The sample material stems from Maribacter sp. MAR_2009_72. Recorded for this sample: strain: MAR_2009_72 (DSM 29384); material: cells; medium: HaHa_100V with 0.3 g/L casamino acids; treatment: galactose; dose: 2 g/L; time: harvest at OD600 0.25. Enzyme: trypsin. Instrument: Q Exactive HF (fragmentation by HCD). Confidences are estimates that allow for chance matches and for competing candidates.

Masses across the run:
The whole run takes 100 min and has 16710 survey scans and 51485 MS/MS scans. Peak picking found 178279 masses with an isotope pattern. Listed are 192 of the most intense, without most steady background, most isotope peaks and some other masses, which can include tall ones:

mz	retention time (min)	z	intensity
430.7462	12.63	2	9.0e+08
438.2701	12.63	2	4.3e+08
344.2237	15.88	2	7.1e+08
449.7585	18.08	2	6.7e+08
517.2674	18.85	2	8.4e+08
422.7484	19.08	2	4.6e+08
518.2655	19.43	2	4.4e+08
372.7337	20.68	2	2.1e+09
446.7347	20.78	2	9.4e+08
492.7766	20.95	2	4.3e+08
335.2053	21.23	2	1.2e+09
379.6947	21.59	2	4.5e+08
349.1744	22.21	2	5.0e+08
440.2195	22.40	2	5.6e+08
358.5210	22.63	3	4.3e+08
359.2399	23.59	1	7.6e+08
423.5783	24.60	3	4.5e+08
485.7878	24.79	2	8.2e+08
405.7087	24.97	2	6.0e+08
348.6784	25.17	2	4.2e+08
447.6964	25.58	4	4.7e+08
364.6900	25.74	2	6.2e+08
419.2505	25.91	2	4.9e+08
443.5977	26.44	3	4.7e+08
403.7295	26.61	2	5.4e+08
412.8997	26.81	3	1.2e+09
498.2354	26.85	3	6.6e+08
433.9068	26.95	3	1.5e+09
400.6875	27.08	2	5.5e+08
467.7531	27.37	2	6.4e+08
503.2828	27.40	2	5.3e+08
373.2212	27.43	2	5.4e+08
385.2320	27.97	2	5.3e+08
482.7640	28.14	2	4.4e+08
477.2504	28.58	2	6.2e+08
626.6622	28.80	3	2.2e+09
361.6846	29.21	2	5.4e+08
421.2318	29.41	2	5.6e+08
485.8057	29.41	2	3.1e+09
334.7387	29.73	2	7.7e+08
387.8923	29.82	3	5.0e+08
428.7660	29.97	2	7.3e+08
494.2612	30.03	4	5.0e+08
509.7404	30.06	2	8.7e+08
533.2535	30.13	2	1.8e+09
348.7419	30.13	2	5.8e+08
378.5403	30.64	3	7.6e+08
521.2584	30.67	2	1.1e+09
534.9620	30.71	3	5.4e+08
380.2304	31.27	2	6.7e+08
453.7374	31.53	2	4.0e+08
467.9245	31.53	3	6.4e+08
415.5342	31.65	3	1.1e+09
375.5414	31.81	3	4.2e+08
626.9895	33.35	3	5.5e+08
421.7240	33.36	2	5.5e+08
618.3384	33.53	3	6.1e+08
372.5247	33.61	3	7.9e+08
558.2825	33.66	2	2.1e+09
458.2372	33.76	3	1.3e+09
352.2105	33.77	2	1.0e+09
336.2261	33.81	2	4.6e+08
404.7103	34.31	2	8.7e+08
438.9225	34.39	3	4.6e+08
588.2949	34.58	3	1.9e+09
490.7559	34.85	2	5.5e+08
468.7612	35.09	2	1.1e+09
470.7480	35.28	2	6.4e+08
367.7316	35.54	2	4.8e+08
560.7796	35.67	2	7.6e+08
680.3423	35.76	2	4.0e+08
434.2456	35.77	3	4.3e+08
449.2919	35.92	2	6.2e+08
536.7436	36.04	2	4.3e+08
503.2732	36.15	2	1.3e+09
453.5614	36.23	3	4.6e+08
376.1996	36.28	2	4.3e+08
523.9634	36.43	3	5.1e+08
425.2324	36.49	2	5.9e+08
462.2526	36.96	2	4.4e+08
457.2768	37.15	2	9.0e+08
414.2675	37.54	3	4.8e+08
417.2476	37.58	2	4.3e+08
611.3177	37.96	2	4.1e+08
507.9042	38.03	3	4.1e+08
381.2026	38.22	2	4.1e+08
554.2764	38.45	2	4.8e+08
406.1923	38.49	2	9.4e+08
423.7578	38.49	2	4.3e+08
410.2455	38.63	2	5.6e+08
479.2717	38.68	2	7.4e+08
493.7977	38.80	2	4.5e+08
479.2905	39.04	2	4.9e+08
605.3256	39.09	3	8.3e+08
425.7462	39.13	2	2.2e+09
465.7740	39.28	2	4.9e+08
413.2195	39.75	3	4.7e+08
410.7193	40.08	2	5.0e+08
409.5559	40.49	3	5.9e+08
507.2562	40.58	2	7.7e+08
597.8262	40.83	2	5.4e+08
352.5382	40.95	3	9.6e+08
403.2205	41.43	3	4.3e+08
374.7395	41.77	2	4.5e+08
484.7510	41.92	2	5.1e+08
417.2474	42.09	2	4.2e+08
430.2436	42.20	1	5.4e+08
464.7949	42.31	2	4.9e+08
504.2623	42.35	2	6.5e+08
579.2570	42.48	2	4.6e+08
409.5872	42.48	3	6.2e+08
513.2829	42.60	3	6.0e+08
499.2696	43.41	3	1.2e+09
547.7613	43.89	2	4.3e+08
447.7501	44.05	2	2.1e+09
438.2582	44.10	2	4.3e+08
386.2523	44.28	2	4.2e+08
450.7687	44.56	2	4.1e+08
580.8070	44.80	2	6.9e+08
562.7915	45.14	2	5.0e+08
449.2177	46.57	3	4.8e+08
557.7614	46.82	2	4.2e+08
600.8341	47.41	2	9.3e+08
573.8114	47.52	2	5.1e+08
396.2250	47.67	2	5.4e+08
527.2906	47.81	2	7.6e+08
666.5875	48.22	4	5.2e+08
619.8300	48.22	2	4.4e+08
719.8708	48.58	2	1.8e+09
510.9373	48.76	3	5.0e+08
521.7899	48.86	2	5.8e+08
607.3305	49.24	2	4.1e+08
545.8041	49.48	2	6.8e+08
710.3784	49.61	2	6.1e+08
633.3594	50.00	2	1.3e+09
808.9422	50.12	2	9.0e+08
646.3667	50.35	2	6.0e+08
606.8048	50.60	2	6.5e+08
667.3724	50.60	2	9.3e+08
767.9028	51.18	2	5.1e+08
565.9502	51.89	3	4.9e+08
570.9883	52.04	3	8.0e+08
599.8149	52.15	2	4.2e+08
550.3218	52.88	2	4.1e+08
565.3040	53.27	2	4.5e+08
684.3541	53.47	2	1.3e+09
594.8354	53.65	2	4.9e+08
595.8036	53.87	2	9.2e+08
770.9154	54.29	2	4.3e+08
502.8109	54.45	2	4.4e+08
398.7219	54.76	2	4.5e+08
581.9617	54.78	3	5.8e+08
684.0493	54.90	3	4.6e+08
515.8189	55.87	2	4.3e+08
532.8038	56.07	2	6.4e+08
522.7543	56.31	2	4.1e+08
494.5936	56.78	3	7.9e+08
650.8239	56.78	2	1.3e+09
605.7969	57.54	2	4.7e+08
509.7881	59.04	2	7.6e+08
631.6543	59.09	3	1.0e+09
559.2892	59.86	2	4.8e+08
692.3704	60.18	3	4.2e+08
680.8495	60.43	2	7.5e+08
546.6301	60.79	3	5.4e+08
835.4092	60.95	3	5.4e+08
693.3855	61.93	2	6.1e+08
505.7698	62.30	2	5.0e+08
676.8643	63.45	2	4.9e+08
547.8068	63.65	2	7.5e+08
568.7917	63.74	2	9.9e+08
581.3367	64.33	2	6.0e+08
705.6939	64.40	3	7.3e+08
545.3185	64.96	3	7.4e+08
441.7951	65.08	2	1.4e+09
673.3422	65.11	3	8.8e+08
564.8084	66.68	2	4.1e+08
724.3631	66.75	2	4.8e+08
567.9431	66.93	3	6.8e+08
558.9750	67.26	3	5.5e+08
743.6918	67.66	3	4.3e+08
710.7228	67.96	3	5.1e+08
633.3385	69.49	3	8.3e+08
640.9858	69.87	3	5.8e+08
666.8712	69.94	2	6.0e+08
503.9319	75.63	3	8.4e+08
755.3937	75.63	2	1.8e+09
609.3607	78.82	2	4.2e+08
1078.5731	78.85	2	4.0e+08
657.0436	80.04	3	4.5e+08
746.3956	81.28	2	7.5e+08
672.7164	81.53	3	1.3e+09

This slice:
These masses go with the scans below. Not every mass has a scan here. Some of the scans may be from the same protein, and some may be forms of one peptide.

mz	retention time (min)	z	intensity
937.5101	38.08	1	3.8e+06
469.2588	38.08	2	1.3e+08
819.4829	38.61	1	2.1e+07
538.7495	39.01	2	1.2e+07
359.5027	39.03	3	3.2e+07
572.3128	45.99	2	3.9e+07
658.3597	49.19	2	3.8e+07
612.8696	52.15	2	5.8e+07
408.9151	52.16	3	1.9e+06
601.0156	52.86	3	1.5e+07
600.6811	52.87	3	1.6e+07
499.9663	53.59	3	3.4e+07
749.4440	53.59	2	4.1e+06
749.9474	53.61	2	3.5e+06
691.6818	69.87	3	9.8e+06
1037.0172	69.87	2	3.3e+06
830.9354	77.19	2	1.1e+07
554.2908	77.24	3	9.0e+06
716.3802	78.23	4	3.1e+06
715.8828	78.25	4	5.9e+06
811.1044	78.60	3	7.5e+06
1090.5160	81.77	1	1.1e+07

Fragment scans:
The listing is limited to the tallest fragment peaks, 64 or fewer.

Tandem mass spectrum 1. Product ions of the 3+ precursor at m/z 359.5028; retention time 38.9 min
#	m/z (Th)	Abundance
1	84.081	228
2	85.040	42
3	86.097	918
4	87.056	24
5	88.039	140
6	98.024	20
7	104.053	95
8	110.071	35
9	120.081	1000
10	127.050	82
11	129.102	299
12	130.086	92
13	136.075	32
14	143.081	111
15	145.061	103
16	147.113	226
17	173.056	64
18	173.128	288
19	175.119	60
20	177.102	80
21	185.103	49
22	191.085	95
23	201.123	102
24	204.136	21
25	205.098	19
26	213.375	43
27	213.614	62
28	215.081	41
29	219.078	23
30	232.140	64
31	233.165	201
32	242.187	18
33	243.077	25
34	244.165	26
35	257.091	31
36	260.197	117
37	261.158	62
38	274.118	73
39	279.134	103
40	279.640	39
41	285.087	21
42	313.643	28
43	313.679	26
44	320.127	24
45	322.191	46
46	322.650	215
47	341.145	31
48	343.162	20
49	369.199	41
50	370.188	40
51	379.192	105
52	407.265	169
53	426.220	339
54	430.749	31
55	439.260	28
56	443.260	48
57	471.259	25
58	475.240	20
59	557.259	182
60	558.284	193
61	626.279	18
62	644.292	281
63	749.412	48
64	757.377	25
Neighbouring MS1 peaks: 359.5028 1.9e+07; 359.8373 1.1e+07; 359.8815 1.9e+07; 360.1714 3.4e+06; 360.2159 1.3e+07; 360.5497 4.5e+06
Call: DGFLSMGHGR
Match confidence: confident, 99%
Assigned peaks: 175.119 is y1, 232.140 is y2, 369.199 is y3, 185.103 is y3^2+, 426.220 is y4, 213.614 is y4^2+, 557.259 is y5, 279.134 is y5^2+, 644.292 is y6, 322.650 is y6^2+, 757.377 is y7, 379.192 is y7^2+, 173.056 is b2, 320.127 is b3, 205.098 is y4-NH3^2+, 626.279 is y6-H2O, 313.643 is y6-H2O^2+, 370.188 is y7-H2O^2+, 88.039 is a1, 145.061 is a2, 173.128 is internal LS-CO, 191.085 is internal SM-CO, 201.123 is internal LS, 219.078 is internal SM, 233.165 is internal FL-CO, 261.158 is internal FL, 86.097 is Imm-L/I, 104.053 is Imm-M, 110.071 is Imm-H, 120.081 is Imm-F

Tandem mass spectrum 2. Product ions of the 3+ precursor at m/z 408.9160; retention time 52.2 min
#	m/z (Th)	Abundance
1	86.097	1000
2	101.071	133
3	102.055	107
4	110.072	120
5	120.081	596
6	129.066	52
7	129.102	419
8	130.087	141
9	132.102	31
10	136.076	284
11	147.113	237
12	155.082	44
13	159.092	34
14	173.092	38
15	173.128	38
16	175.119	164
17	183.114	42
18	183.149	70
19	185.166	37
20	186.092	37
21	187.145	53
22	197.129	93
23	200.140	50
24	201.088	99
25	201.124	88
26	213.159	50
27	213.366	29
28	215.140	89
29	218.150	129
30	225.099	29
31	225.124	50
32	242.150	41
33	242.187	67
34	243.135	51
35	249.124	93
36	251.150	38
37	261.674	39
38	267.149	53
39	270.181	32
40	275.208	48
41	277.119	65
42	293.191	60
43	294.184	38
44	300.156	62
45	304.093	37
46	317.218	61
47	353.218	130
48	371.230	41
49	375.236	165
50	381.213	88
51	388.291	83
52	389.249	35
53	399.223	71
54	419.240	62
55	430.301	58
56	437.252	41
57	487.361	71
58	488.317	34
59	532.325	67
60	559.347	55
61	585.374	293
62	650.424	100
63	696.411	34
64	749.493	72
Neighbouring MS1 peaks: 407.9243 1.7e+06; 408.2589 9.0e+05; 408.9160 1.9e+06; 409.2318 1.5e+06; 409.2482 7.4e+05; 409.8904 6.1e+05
Call: ELGVIQPITVR
Match confidence: confident, 99%
Assigned peaks: 175.119 is y1, 375.236 is y3, 488.317 is y4, 585.374 is y5, 293.191 is y5^2+, 243.135 is b2, 300.156 is b3, 399.223 is b4, 696.411 is y6-NH3, 225.124 is b2-H2O, 381.213 is b4-H2O, 102.055 is a1, 215.140 is a2, 371.230 is a4, 270.181 is internal LGV, 86.097 is Imm-L/I, 101.071 is Imm-Q
Further peaks fit a co-eluting peptide: VIHSLIEIVAK, charge 3, m/z 407.92; its peaks: 147.113 is y1, 213.159 is b2, 218.150 is y2, 317.218 is y3, 430.301 is y4, 437.252 is b4, 559.347 is y5

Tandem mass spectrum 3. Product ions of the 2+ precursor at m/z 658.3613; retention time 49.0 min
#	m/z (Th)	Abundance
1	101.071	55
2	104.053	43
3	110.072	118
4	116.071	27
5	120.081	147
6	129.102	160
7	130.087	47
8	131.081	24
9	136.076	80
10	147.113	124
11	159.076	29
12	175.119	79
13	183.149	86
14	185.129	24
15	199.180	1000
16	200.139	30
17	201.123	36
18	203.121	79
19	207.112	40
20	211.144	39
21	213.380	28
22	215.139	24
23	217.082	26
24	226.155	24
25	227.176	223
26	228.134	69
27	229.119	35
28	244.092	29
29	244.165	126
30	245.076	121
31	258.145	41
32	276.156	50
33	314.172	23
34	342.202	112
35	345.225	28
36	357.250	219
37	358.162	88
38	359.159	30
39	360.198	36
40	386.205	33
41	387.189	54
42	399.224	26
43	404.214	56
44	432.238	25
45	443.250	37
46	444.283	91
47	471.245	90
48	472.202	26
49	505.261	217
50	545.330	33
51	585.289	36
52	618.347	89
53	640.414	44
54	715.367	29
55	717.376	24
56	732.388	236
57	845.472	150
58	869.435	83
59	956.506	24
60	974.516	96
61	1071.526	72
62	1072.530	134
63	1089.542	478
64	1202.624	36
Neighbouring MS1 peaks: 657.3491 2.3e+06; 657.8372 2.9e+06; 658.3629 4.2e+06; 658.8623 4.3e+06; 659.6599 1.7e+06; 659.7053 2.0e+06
Call: LIDEINLTQEK
Match confidence: confident, 99%
Assigned peaks: 147.113 is y1, 276.156 is y2, 404.214 is y3, 505.261 is y4, 618.347 is y5, 732.388 is y6, 845.472 is y7, 974.516 is y8, 1089.542 is y9, 1202.624 is y10, 227.176 is b2, 342.202 is b3, 471.245 is b4, 129.102 is y1-H2O, 130.087 is y1-NH3, 258.145 is y2-H2O, 386.205 is y3-H2O, 387.189 is y3-NH3, 715.367 is y6-NH3, 956.506 is y8-H2O, 1071.526 is y9-H2O, 199.180 is a2, 443.250 is a4, 200.139 is internal IN-CO, 201.123 is internal ID-CO, 215.139 is internal LT, 217.082 is internal DE-CO, 228.134 is internal IN, 229.119 is internal ID, 245.076 is internal DE, 358.162 is internal IDE, 472.202 is internal DEIN, 101.071 is Imm-Q

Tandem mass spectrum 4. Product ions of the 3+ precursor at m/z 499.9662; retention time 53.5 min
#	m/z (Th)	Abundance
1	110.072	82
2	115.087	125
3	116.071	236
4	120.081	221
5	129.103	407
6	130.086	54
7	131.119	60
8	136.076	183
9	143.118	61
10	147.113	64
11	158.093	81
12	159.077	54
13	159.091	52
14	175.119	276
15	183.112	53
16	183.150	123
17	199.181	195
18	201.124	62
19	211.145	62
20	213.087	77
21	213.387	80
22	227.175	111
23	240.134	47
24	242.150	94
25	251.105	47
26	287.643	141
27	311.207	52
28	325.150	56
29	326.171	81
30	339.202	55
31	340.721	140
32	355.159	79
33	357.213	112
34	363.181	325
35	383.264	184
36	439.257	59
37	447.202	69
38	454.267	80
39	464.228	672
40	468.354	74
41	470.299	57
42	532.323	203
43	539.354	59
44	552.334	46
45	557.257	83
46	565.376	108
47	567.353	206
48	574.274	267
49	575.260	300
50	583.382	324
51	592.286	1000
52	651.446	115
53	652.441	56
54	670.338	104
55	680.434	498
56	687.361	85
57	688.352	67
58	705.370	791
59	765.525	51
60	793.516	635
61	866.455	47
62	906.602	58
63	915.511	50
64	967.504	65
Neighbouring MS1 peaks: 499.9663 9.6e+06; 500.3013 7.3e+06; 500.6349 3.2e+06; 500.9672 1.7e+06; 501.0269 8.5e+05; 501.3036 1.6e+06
Call: LLKLDPIIQTGMR
Match confidence: confident, 99%
Assigned peaks: 175.119 is y1, 363.181 is y3, 464.228 is y4, 592.286 is y5, 705.370 is y6, 915.511 is y8, 227.175 is b2, 468.354 is b4, 583.382 is b5, 680.434 is b6, 340.721 is b6^2+, 793.516 is b7, 906.602 is b8, 158.093 is y1-NH3, 447.202 is y4-NH3, 574.274 is y5-H2O, 575.260 is y5-NH3, 287.643 is y5-H2O^2+, 687.361 is y6-H2O, 565.376 is b5-H2O, 199.181 is a2, 652.441 is a6, 765.525 is a7, 159.077 is internal TG, 183.150 is internal PI-CO, 211.145 is internal PI, 213.087 is internal DP, 242.150 is internal IQ, 326.171 is internal LDP, 357.213 is internal KLD, 439.257 is internal LDPI, 454.267 is internal KLDP, 470.299 is internal LKLD

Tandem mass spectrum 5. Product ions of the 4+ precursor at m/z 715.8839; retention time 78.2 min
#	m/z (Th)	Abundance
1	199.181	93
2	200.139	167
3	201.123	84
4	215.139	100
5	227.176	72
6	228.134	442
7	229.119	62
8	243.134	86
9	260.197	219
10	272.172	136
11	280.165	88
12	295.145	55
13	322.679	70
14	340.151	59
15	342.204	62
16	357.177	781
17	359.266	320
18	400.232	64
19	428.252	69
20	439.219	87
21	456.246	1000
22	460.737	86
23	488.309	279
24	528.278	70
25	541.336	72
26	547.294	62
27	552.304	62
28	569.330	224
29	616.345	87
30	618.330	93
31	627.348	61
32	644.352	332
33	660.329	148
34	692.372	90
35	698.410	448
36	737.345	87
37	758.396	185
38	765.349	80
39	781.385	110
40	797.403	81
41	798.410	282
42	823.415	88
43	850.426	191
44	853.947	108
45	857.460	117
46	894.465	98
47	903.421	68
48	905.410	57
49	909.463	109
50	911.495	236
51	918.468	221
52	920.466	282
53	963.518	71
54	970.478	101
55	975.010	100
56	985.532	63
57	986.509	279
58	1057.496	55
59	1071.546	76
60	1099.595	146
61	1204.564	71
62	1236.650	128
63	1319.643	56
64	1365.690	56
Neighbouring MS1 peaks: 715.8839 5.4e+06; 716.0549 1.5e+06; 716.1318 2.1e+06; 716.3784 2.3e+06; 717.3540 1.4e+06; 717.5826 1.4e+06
Call: NADKVVGNIIELDLEHIEVNPFQPR at M+1
Match confidence: confident, 99%
Assigned peaks: 272.172 is y2, 400.232 is y3, 547.294 is y4, 644.352 is y5, 322.679 is y5^2+, 758.396 is y6, 857.460 is y7, 986.509 is y8, 1099.595 is y9, 1236.650 is y10, 1365.690 is y11, 797.403 is y13^2+, 853.947 is y14^2+, 918.468 is y15^2+, 975.010 is y16^2+, 528.278 is b5, 627.348 is b6, 798.410 is b8, 911.495 is b9, 456.246 is b9^2+, 909.463 is y15-H2O^2+, 781.385 is b8-NH3, 894.465 is b9-NH3, 199.181 is internal II-CO, 200.139 is internal NI-CO, 201.123 is internal LD-CO, 215.139 is internal IE-CO, 227.176 is internal II, 228.134 is internal NI, 229.119 is internal LD, 243.134 is internal IE, 342.204 is internal LDL

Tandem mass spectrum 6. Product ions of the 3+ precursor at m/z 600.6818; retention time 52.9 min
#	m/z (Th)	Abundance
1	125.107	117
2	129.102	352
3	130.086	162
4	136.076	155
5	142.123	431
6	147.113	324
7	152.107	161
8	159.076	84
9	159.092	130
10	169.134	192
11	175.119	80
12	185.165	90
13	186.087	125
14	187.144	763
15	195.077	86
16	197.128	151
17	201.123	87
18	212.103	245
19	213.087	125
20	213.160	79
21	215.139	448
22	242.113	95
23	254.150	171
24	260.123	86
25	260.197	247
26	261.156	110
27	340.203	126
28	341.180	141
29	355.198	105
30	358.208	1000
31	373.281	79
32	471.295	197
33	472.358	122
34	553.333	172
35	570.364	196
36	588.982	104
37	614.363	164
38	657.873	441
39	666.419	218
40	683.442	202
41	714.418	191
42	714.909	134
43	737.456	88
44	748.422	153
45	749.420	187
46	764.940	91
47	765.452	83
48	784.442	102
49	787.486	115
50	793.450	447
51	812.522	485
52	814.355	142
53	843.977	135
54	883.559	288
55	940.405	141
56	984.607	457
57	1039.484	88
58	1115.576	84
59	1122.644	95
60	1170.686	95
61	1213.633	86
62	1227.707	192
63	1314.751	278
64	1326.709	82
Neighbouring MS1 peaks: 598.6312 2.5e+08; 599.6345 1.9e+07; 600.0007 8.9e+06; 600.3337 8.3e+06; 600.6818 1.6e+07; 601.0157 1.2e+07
Call: LTGTISGWTAPKDVILK
Match confidence: confident, 99%
Assigned peaks: 147.113 is y1, 260.197 is y2, 373.281 is y3, 187.144 is y3^2+, 812.522 is y7, 883.559 is y8, 984.607 is y9, 1170.686 is y10, 1227.707 is y11, 614.363 is y11^2+, 1314.751 is y12, 657.873 is y12^2+, 714.418 is y13^2+, 764.940 is y14^2+, 793.450 is y15^2+, 843.977 is y16^2+, 215.139 is b2, 129.102 is y1-H2O, 130.086 is y1-NH3, 784.442 is y15-H2O^2+, 197.128 is b2-H2O, 254.150 is b3-H2O, 355.198 is b4-H2O, 159.076 is internal TG, 185.165 is internal VI-CO, 201.123 is internal IS, 213.160 is internal VI, 242.113 is internal TGT-H2O, 260.123 is internal TGT, 341.180 is internal PKD, 553.333 is internal PKDVI, 666.419 is internal PKDVIL, 159.092 is Imm-W

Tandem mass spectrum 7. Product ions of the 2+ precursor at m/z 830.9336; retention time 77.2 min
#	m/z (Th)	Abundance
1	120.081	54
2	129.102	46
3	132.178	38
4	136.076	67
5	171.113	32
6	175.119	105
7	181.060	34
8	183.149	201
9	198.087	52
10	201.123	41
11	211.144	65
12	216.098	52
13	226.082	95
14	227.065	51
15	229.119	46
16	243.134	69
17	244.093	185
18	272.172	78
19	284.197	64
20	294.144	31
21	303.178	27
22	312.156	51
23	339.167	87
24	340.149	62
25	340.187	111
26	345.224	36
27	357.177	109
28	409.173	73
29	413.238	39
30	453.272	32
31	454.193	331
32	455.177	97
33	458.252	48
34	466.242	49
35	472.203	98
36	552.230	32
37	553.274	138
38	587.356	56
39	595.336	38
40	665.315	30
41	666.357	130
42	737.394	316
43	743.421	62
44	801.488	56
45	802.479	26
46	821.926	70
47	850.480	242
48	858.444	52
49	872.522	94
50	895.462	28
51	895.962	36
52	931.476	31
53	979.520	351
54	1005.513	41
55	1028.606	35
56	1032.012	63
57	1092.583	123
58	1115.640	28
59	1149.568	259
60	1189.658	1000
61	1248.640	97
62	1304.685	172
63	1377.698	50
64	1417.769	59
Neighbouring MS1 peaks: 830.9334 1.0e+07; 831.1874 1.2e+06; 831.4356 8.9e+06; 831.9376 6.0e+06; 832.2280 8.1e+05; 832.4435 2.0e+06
Call: QDLDPIEIALSYQR
Match confidence: confident, 99%
Assigned peaks: 175.119 is y1, 303.178 is y2, 466.242 is y3, 553.274 is y4, 666.357 is y5, 737.394 is y6, 850.480 is y7, 979.520 is y8, 1189.658 is y10, 595.336 is y10^2+, 1304.685 is y11, 1417.769 is y12, 244.093 is b2, 357.177 is b3, 472.203 is b4, 226.082 is b2-H2O, 227.065 is b2-NH3, 339.167 is b3-H2O, 340.149 is b3-NH3, 454.193 is b4-H2O, 455.177 is b4-NH3, 552.230 is b5-NH3, 665.315 is b6-NH3, 216.098 is a2, 821.926 is precursor-H2O^2+, 183.149 is internal PI-CO, 201.123 is internal LS, 211.144 is internal PI, 229.119 is internal DL, 243.134 is internal IE, 340.187 is internal PIE, 453.272 is internal PIEI, 136.076 is Imm-Y

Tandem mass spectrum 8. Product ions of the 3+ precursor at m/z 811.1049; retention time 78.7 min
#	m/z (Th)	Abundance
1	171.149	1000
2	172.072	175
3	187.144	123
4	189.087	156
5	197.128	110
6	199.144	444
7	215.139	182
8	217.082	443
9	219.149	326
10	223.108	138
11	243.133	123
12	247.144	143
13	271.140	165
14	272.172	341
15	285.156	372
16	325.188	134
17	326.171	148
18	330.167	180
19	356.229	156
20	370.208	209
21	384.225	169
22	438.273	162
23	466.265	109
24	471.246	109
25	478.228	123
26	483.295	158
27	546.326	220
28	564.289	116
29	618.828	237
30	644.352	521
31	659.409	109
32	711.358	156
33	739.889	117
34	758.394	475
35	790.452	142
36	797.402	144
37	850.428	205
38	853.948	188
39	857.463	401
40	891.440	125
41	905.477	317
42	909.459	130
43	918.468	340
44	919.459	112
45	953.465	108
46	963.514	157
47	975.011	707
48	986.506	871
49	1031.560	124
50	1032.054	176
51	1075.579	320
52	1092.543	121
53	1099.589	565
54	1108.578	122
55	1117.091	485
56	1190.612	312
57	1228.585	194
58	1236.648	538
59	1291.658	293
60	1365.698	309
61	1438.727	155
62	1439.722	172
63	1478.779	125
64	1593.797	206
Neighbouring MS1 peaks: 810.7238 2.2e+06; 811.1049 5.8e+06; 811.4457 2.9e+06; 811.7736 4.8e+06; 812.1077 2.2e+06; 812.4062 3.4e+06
Call: VVGNIIELDLEHIEVNPFQPR
Match confidence: confident, 99%
Assigned peaks: 272.172 is y2, 644.352 is y5, 758.394 is y6, 857.463 is y7, 986.506 is y8, 1099.589 is y9, 1236.648 is y10, 618.828 is y10^2+, 1365.698 is y11, 1478.779 is y12, 739.889 is y12^2+, 1593.797 is y13, 797.402 is y13^2+, 853.948 is y14^2+, 918.468 is y15^2+, 975.011 is y16^2+, 1031.560 is y17^2+, 1117.091 is y19^2+, 199.144 is b2, 370.208 is b4, 483.295 is b5, 909.459 is y15-H2O^2+, 1108.578 is y19-NH3^2+, 466.265 is b5-NH3, 171.149 is a2, 172.072 is internal GN, 215.139 is internal IE-CO, 243.133 is internal IE, 271.140 is internal VGN, 285.156 is internal GNI, 384.225 is internal VGNI, 471.246 is internal IELD, 1032.054 is y17^2+ isotope
Further peaks fit a co-eluting peptide: SELTDGLDMIGALSAK, charge 2, m/z 810.91; its peaks: 217.082 is b2, 330.167 is b3, 546.326 is y6, 659.409 is y7, 790.452 is y8, 905.477 is y9, 1075.579 is y11, 1190.612 is y12, 1291.658 is y13

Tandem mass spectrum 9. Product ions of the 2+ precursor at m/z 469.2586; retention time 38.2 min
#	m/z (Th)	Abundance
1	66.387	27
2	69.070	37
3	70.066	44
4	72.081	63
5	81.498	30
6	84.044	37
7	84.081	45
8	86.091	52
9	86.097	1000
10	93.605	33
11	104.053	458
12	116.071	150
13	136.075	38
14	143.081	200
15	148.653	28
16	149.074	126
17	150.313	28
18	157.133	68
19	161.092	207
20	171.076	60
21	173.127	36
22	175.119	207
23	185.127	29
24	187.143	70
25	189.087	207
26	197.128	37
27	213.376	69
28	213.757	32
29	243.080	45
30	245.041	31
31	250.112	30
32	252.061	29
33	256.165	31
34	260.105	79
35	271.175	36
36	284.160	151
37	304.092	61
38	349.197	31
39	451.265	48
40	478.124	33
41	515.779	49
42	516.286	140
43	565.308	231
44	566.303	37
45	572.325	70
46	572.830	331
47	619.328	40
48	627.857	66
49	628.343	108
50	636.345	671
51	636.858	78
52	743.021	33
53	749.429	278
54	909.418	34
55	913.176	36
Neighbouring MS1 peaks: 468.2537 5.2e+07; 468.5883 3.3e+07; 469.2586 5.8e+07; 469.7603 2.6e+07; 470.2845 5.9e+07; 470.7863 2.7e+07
Call: STIANYLR
Match confidence: confident, 99%
Assigned peaks: 175.119 is y1, 451.265 is y3, 565.308 is y4, 636.345 is y5, 749.429 is y6, 189.087 is b2, 271.175 is y2-NH3, 171.076 is b2-H2O, 284.160 is b3-H2O, 161.092 is a2, 157.133 is internal IA-CO, 185.127 is internal IA, 86.097 is Imm-L/I, 136.075 is Imm-Y

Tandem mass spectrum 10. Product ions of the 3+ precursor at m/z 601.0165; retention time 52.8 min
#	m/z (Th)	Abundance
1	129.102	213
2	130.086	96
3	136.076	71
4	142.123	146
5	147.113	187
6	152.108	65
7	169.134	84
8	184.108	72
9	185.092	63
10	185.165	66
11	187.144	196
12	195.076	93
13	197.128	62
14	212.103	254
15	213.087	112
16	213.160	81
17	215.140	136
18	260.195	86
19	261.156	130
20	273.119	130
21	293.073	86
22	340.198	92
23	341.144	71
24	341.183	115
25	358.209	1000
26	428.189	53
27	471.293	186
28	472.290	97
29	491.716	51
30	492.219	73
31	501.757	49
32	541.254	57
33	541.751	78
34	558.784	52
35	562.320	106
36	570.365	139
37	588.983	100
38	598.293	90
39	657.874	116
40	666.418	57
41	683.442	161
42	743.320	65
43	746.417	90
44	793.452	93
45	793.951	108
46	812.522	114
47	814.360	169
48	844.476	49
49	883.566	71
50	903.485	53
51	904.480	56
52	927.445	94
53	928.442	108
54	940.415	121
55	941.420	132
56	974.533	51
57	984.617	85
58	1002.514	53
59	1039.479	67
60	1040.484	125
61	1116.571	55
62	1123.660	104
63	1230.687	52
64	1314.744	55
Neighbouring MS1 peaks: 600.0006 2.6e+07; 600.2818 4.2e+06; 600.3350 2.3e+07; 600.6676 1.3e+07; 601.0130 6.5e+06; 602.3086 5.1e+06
Call: LTGTISGWTAPKDVILK at M+1
Match confidence: confident, 99%
Assigned peaks: 147.113 is y1, 260.195 is y2, 187.144 is y3^2+, 812.522 is y7, 883.566 is y8, 984.617 is y9, 1314.744 is y12, 657.874 is y12^2+, 793.452 is y15^2+, 215.140 is b2, 129.102 is y1-H2O, 130.086 is y1-NH3, 197.128 is b2-H2O, 793.951 is y15^2+ isotope

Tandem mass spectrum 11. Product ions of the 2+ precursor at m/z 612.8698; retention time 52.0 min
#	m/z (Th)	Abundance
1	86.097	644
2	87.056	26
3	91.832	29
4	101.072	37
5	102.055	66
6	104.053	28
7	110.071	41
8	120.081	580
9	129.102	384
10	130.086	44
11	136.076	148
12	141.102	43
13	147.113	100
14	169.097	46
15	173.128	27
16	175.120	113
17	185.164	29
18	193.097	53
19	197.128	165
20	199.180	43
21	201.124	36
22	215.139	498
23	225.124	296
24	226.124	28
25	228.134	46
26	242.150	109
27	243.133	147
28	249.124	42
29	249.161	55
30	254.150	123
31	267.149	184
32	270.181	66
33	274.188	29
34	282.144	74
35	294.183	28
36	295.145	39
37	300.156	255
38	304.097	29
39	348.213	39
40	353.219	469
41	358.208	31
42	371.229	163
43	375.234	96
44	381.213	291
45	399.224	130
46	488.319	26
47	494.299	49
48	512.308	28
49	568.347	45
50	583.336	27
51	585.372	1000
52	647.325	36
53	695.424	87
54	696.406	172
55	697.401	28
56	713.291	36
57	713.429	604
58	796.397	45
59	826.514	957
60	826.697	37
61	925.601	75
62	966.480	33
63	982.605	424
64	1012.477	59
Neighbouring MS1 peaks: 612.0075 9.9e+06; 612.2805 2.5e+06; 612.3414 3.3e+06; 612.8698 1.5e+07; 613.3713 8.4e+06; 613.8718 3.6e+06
The same neutral mass as scan 2, at another charge and at about the same time. Recurring here: that scan's b2, b3, b4, y1, y3, y4 and y5.
Call: ELGVIQPITVR
Match confidence: confident, 99%
Assigned peaks: 175.120 is y1, 274.188 is y2, 375.234 is y3, 488.319 is y4, 585.372 is y5, 713.429 is y6, 826.514 is y7, 982.605 is y9, 243.133 is b2, 300.156 is b3, 399.224 is b4, 512.308 is b5, 358.208 is y3-NH3, 568.347 is y5-NH3, 695.424 is y6-H2O, 696.406 is y6-NH3, 348.213 is y6-H2O^2+, 225.124 is b2-H2O, 282.144 is b3-H2O, 381.213 is b4-H2O, 494.299 is b5-H2O, 102.055 is a1, 215.139 is a2, 371.229 is a4, 173.128 is internal TV-CO, 201.124 is internal TV, 242.150 is internal IQ, 270.181 is internal LGV, 86.097 is Imm-L/I, 101.072 is Imm-Q

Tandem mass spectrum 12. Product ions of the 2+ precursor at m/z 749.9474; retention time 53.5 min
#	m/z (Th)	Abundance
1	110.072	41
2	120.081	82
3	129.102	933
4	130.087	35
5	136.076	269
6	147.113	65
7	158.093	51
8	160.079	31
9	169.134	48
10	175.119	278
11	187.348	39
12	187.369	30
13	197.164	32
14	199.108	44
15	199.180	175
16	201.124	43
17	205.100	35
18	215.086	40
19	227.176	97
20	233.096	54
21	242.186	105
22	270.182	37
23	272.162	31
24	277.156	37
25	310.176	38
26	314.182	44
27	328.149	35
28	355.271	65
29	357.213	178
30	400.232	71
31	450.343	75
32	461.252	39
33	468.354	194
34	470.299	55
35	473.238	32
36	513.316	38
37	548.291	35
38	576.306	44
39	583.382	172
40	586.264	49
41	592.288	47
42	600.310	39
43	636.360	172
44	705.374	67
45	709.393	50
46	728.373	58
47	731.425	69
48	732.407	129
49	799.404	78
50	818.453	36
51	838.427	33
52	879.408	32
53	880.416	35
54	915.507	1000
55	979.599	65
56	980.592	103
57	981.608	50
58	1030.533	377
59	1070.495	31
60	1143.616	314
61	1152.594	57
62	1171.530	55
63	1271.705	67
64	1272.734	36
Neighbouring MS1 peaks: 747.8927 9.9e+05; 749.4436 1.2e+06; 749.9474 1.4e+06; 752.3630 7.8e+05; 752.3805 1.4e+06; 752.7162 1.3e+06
Call: LLKLDPIIQTGMR at M+1
Match confidence: confident, 99%
Assigned peaks: 175.119 is y1, 592.288 is y5, 705.374 is y6, 818.453 is y7, 915.507 is y8, 1030.533 is y9, 1143.616 is y10, 1271.705 is y11, 636.360 is y11^2+, 227.176 is b2, 355.271 is b3, 468.354 is b4, 583.382 is b5, 158.093 is y1-NH3, 450.343 is b4-H2O, 199.180 is a2, 242.186 is internal LK, 357.213 is internal KLD, 470.299 is internal LKLD

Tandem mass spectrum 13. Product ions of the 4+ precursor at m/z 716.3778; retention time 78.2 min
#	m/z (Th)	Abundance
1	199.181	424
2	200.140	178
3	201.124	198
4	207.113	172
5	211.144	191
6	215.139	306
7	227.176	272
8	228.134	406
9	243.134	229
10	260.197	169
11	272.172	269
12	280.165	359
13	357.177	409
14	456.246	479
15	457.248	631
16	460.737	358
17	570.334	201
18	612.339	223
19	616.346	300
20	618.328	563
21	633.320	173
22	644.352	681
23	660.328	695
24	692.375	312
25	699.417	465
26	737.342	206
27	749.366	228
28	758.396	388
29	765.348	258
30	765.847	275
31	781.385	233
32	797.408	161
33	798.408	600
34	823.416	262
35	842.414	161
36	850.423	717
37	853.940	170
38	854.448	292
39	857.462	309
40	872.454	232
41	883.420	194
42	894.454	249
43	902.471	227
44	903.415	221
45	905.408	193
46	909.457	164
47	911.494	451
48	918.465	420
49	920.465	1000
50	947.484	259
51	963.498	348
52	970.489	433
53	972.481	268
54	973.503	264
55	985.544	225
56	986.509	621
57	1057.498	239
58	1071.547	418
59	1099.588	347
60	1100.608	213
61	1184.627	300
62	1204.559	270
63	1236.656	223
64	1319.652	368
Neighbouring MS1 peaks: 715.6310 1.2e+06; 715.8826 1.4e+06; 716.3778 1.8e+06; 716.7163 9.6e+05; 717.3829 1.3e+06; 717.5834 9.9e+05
Call: NADKVVGNIIELDLEHIEVNPFQPR at M+3
Match confidence: confident, 99%
Assigned peaks: 272.172 is y2, 644.352 is y5, 758.396 is y6, 857.462 is y7, 986.509 is y8, 1099.588 is y9, 1236.656 is y10, 797.408 is y13^2+, 853.940 is y14^2+, 918.465 is y15^2+, 798.408 is b8, 911.494 is b9, 456.246 is b9^2+, 909.457 is y15-H2O^2+, 781.385 is b8-NH3, 894.454 is b9-NH3, 872.454 is b16-NH3^2+, 854.448 is y14^2+ isotope

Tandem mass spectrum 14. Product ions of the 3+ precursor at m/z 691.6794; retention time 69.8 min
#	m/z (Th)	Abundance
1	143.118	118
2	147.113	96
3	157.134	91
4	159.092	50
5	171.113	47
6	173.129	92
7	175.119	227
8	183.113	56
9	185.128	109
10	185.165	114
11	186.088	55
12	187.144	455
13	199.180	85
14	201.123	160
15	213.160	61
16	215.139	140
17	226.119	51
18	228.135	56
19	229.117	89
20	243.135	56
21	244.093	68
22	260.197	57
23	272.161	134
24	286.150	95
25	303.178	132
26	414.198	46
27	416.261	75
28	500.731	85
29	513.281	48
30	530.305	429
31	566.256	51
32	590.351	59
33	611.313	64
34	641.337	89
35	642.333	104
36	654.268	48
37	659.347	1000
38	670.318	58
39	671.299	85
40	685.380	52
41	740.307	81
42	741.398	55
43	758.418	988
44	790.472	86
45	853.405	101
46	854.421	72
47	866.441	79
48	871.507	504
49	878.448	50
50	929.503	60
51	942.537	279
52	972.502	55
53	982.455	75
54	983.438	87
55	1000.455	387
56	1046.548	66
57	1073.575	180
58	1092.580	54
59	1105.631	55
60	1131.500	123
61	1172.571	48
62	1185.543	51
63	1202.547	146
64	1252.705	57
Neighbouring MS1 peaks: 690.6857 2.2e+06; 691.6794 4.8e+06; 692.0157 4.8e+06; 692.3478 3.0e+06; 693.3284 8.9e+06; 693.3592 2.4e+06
Call: IANDQESLEMALVENIQR
Match confidence: confident, 99%
Assigned peaks: 175.119 is y1, 303.178 is y2, 416.261 is y3, 530.305 is y4, 659.347 is y5, 758.418 is y6, 871.507 is y7, 942.537 is y8, 1073.575 is y9, 185.128 is b2, 414.198 is b4, 671.299 is b6, 1000.455 is b9, 1131.500 is b10, 1202.547 is b11, 286.150 is y2-NH3, 513.281 is y4-NH3, 641.337 is y5-H2O, 654.268 is b6-NH3, 853.405 is b8-H2O, 982.455 is b9-H2O, 983.438 is b9-NH3, 157.134 is a2, 173.129 is internal SL-CO, 183.113 is internal SL-H2O, 185.165 is internal LV-CO, 186.088 is internal AN, 201.123 is internal SL, 213.160 is internal LV, 215.139 is internal LE-CO, 228.135 is internal NI, 229.117 is internal VE, 243.135 is internal LE, 244.093 is internal DQ

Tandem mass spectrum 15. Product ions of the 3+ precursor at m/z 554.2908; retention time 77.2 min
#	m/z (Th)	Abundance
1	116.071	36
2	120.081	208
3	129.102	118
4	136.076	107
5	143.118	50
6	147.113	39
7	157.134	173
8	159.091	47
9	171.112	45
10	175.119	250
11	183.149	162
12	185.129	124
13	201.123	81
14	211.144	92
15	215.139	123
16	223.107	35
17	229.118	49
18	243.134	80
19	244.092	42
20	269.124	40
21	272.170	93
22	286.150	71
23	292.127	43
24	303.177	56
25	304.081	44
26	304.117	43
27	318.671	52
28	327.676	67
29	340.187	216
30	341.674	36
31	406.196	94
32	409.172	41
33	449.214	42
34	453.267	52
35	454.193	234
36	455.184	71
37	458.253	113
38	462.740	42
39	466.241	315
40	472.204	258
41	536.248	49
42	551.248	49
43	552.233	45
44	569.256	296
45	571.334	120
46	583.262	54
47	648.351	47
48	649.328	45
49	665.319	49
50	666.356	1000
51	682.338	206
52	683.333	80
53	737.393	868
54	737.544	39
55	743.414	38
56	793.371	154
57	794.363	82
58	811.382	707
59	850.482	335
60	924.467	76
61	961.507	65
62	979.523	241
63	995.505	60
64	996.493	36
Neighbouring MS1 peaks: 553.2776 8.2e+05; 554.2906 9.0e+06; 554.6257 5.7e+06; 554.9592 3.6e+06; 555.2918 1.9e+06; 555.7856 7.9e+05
Same neutral mass as scan 7, at another charge and at about the same time. Recurring here: scan 7's b4, y1, y2, y3, y5, y6, y7 and y8.
Call: QDLDPIEIALSYQR
Match confidence: confident, 99%
Assigned peaks: 175.119 is y1, 303.177 is y2, 466.241 is y3, 666.356 is y5, 737.393 is y6, 850.482 is y7, 979.523 is y8, 244.092 is b2, 472.204 is b4, 569.256 is b5, 682.338 is b6, 811.382 is b7, 924.467 is b8, 995.505 is b9, 286.150 is y2-NH3, 449.214 is y3-NH3, 536.248 is y4-NH3, 648.351 is y5-H2O, 649.328 is y5-NH3, 961.507 is y8-H2O, 454.193 is b4-H2O, 551.248 is b5-H2O, 552.233 is b5-NH3, 665.319 is b6-NH3, 793.371 is b7-H2O, 794.363 is b7-NH3, 157.134 is internal IA-CO, 183.149 is internal PI-CO, 185.129 is internal IA, 201.123 is internal LS, 211.144 is internal PI, 215.139 is internal IE-CO, 229.118 is internal DL, 243.134 is internal IE, 292.127 is internal YQ, 340.187 is internal PIE, 453.267 is internal PIEI, 136.076 is Imm-Y

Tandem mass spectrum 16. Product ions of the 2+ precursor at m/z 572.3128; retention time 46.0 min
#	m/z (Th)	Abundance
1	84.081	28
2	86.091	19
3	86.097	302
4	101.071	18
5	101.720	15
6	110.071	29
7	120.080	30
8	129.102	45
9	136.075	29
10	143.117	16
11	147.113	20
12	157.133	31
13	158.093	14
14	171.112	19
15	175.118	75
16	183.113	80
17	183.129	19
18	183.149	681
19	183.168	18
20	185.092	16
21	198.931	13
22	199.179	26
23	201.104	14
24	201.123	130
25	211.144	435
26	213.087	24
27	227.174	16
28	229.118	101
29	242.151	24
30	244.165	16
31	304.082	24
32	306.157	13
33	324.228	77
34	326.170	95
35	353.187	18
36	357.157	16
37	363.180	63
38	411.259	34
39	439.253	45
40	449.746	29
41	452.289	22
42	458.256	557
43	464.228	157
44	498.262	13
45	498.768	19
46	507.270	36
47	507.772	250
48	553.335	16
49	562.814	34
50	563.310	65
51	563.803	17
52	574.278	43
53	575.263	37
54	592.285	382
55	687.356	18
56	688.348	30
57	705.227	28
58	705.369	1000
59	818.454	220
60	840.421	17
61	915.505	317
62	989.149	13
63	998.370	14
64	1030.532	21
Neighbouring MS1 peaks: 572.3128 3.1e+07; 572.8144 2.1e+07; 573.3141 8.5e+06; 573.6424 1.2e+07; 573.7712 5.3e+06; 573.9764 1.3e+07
Compared with scan 4, the neutral mass is about 354.27 Da lighter. Shared peaks include that scan's y1, y3, y4, y5, y6 and y8. Moved by the same mass: scan 4's b5 to 229.118 (b2 here), b6 to 326.170 (b3 here), b7 to 439.253 (b4 here).
Call: LDPIIQTGMR
Match confidence: confident, 99%
Assigned peaks: 175.118 is y1, 306.157 is y2, 363.180 is y3, 464.228 is y4, 592.285 is y5, 705.369 is y6, 353.187 is y6^2+, 818.454 is y7, 915.505 is y8, 458.256 is y8^2+, 1030.532 is y9, 229.118 is b2, 326.170 is b3, 439.253 is b4, 158.093 is y1-NH3, 574.278 is y5-H2O, 575.263 is y5-NH3, 687.356 is y6-H2O, 688.348 is y6-NH3, 449.746 is y8-NH3^2+, 201.123 is a2, 411.259 is a4, 563.310 is precursor-H2O^2+, 563.803 is precursor-NH3^2+, 183.149 is internal PI-CO, 185.092 is internal DP-CO, 199.179 is internal II-CO, 211.144 is internal PI, 213.087 is internal DP, 227.174 is internal II, 242.151 is internal IQ, 324.228 is internal PII, 452.289 is internal PIIQ, 553.335 is internal PIIQT, 86.097 is Imm-L/I, 101.071 is Imm-Q

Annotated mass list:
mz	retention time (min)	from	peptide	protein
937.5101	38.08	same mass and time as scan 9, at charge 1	STIANYLR	ParB/RepB/Spo0J family partition protein (A0ABU7IWF5)
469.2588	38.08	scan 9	STIANYLR	ParB/RepB/Spo0J family partition protein (A0ABU7IWF5)
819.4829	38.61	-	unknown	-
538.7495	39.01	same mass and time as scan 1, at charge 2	DGFLSMGHGR	ParB/RepB/Spo0J family partition protein (A0ABU7IWF5)
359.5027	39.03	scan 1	DGFLSMGHGR	ParB/RepB/Spo0J family partition protein (A0ABU7IWF5)
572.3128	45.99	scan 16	LDPIIQTGMR	ParB/RepB/Spo0J family partition protein (A0ABU7IWF5)
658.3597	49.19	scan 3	LIDEINLTQEK	ParB/RepB/Spo0J family partition protein (A0ABU7IWF5)
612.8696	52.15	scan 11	ELGVIQPITVR	ParB/RepB/Spo0J family partition protein (A0ABU7IWF5)
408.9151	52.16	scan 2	ELGVIQPITVR	ParB/RepB/Spo0J family partition protein (A0ABU7IWF5)
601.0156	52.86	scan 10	LTGTISGWTAPKDVILK at M+1	-
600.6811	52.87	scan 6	LTGTISGWTAPKDVILK	-
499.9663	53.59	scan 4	LLKLDPIIQTGMR	ParB/RepB/Spo0J family partition protein (A0ABU7IWF5)
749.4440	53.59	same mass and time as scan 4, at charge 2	LLKLDPIIQTGMR	ParB/RepB/Spo0J family partition protein (A0ABU7IWF5)
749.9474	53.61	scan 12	LLKLDPIIQTGMR at M+1	ParB/RepB/Spo0J family partition protein (A0ABU7IWF5)
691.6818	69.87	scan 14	IANDQESLEMALVENIQR	ParB/RepB/Spo0J family partition protein (A0ABU7IWF5)
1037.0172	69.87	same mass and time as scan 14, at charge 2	IANDQESLEMALVENIQR	ParB/RepB/Spo0J family partition protein (A0ABU7IWF5)
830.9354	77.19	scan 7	QDLDPIEIALSYQR	ParB/RepB/Spo0J family partition protein (A0ABU7IWF5)
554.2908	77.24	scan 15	QDLDPIEIALSYQR	ParB/RepB/Spo0J family partition protein (A0ABU7IWF5)
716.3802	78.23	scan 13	NADKVVGNIIELDLEHIEVNPFQPR at M+3	ParB/RepB/Spo0J family partition protein (A0ABU7IWF5)
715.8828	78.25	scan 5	NADKVVGNIIELDLEHIEVNPFQPR at M+1	ParB/RepB/Spo0J family partition protein (A0ABU7IWF5)
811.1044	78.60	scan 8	VVGNIIELDLEHIEVNPFQPR	ParB/RepB/Spo0J family partition protein (A0ABU7IWF5)
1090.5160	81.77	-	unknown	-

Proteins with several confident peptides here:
- Scans 1, 2, 3, 4, 5, 7, 8, 9, 11, 12, 13, 14, 15 and 16: 10 peptides of ParB/RepB/Spo0J family partition protein (V1I91_14115, A0ABU7IWF5, Maribacter cobaltidurans). These scans cover residues 32-56, 73-83, 116-158 and 168-198 of its 302 residues.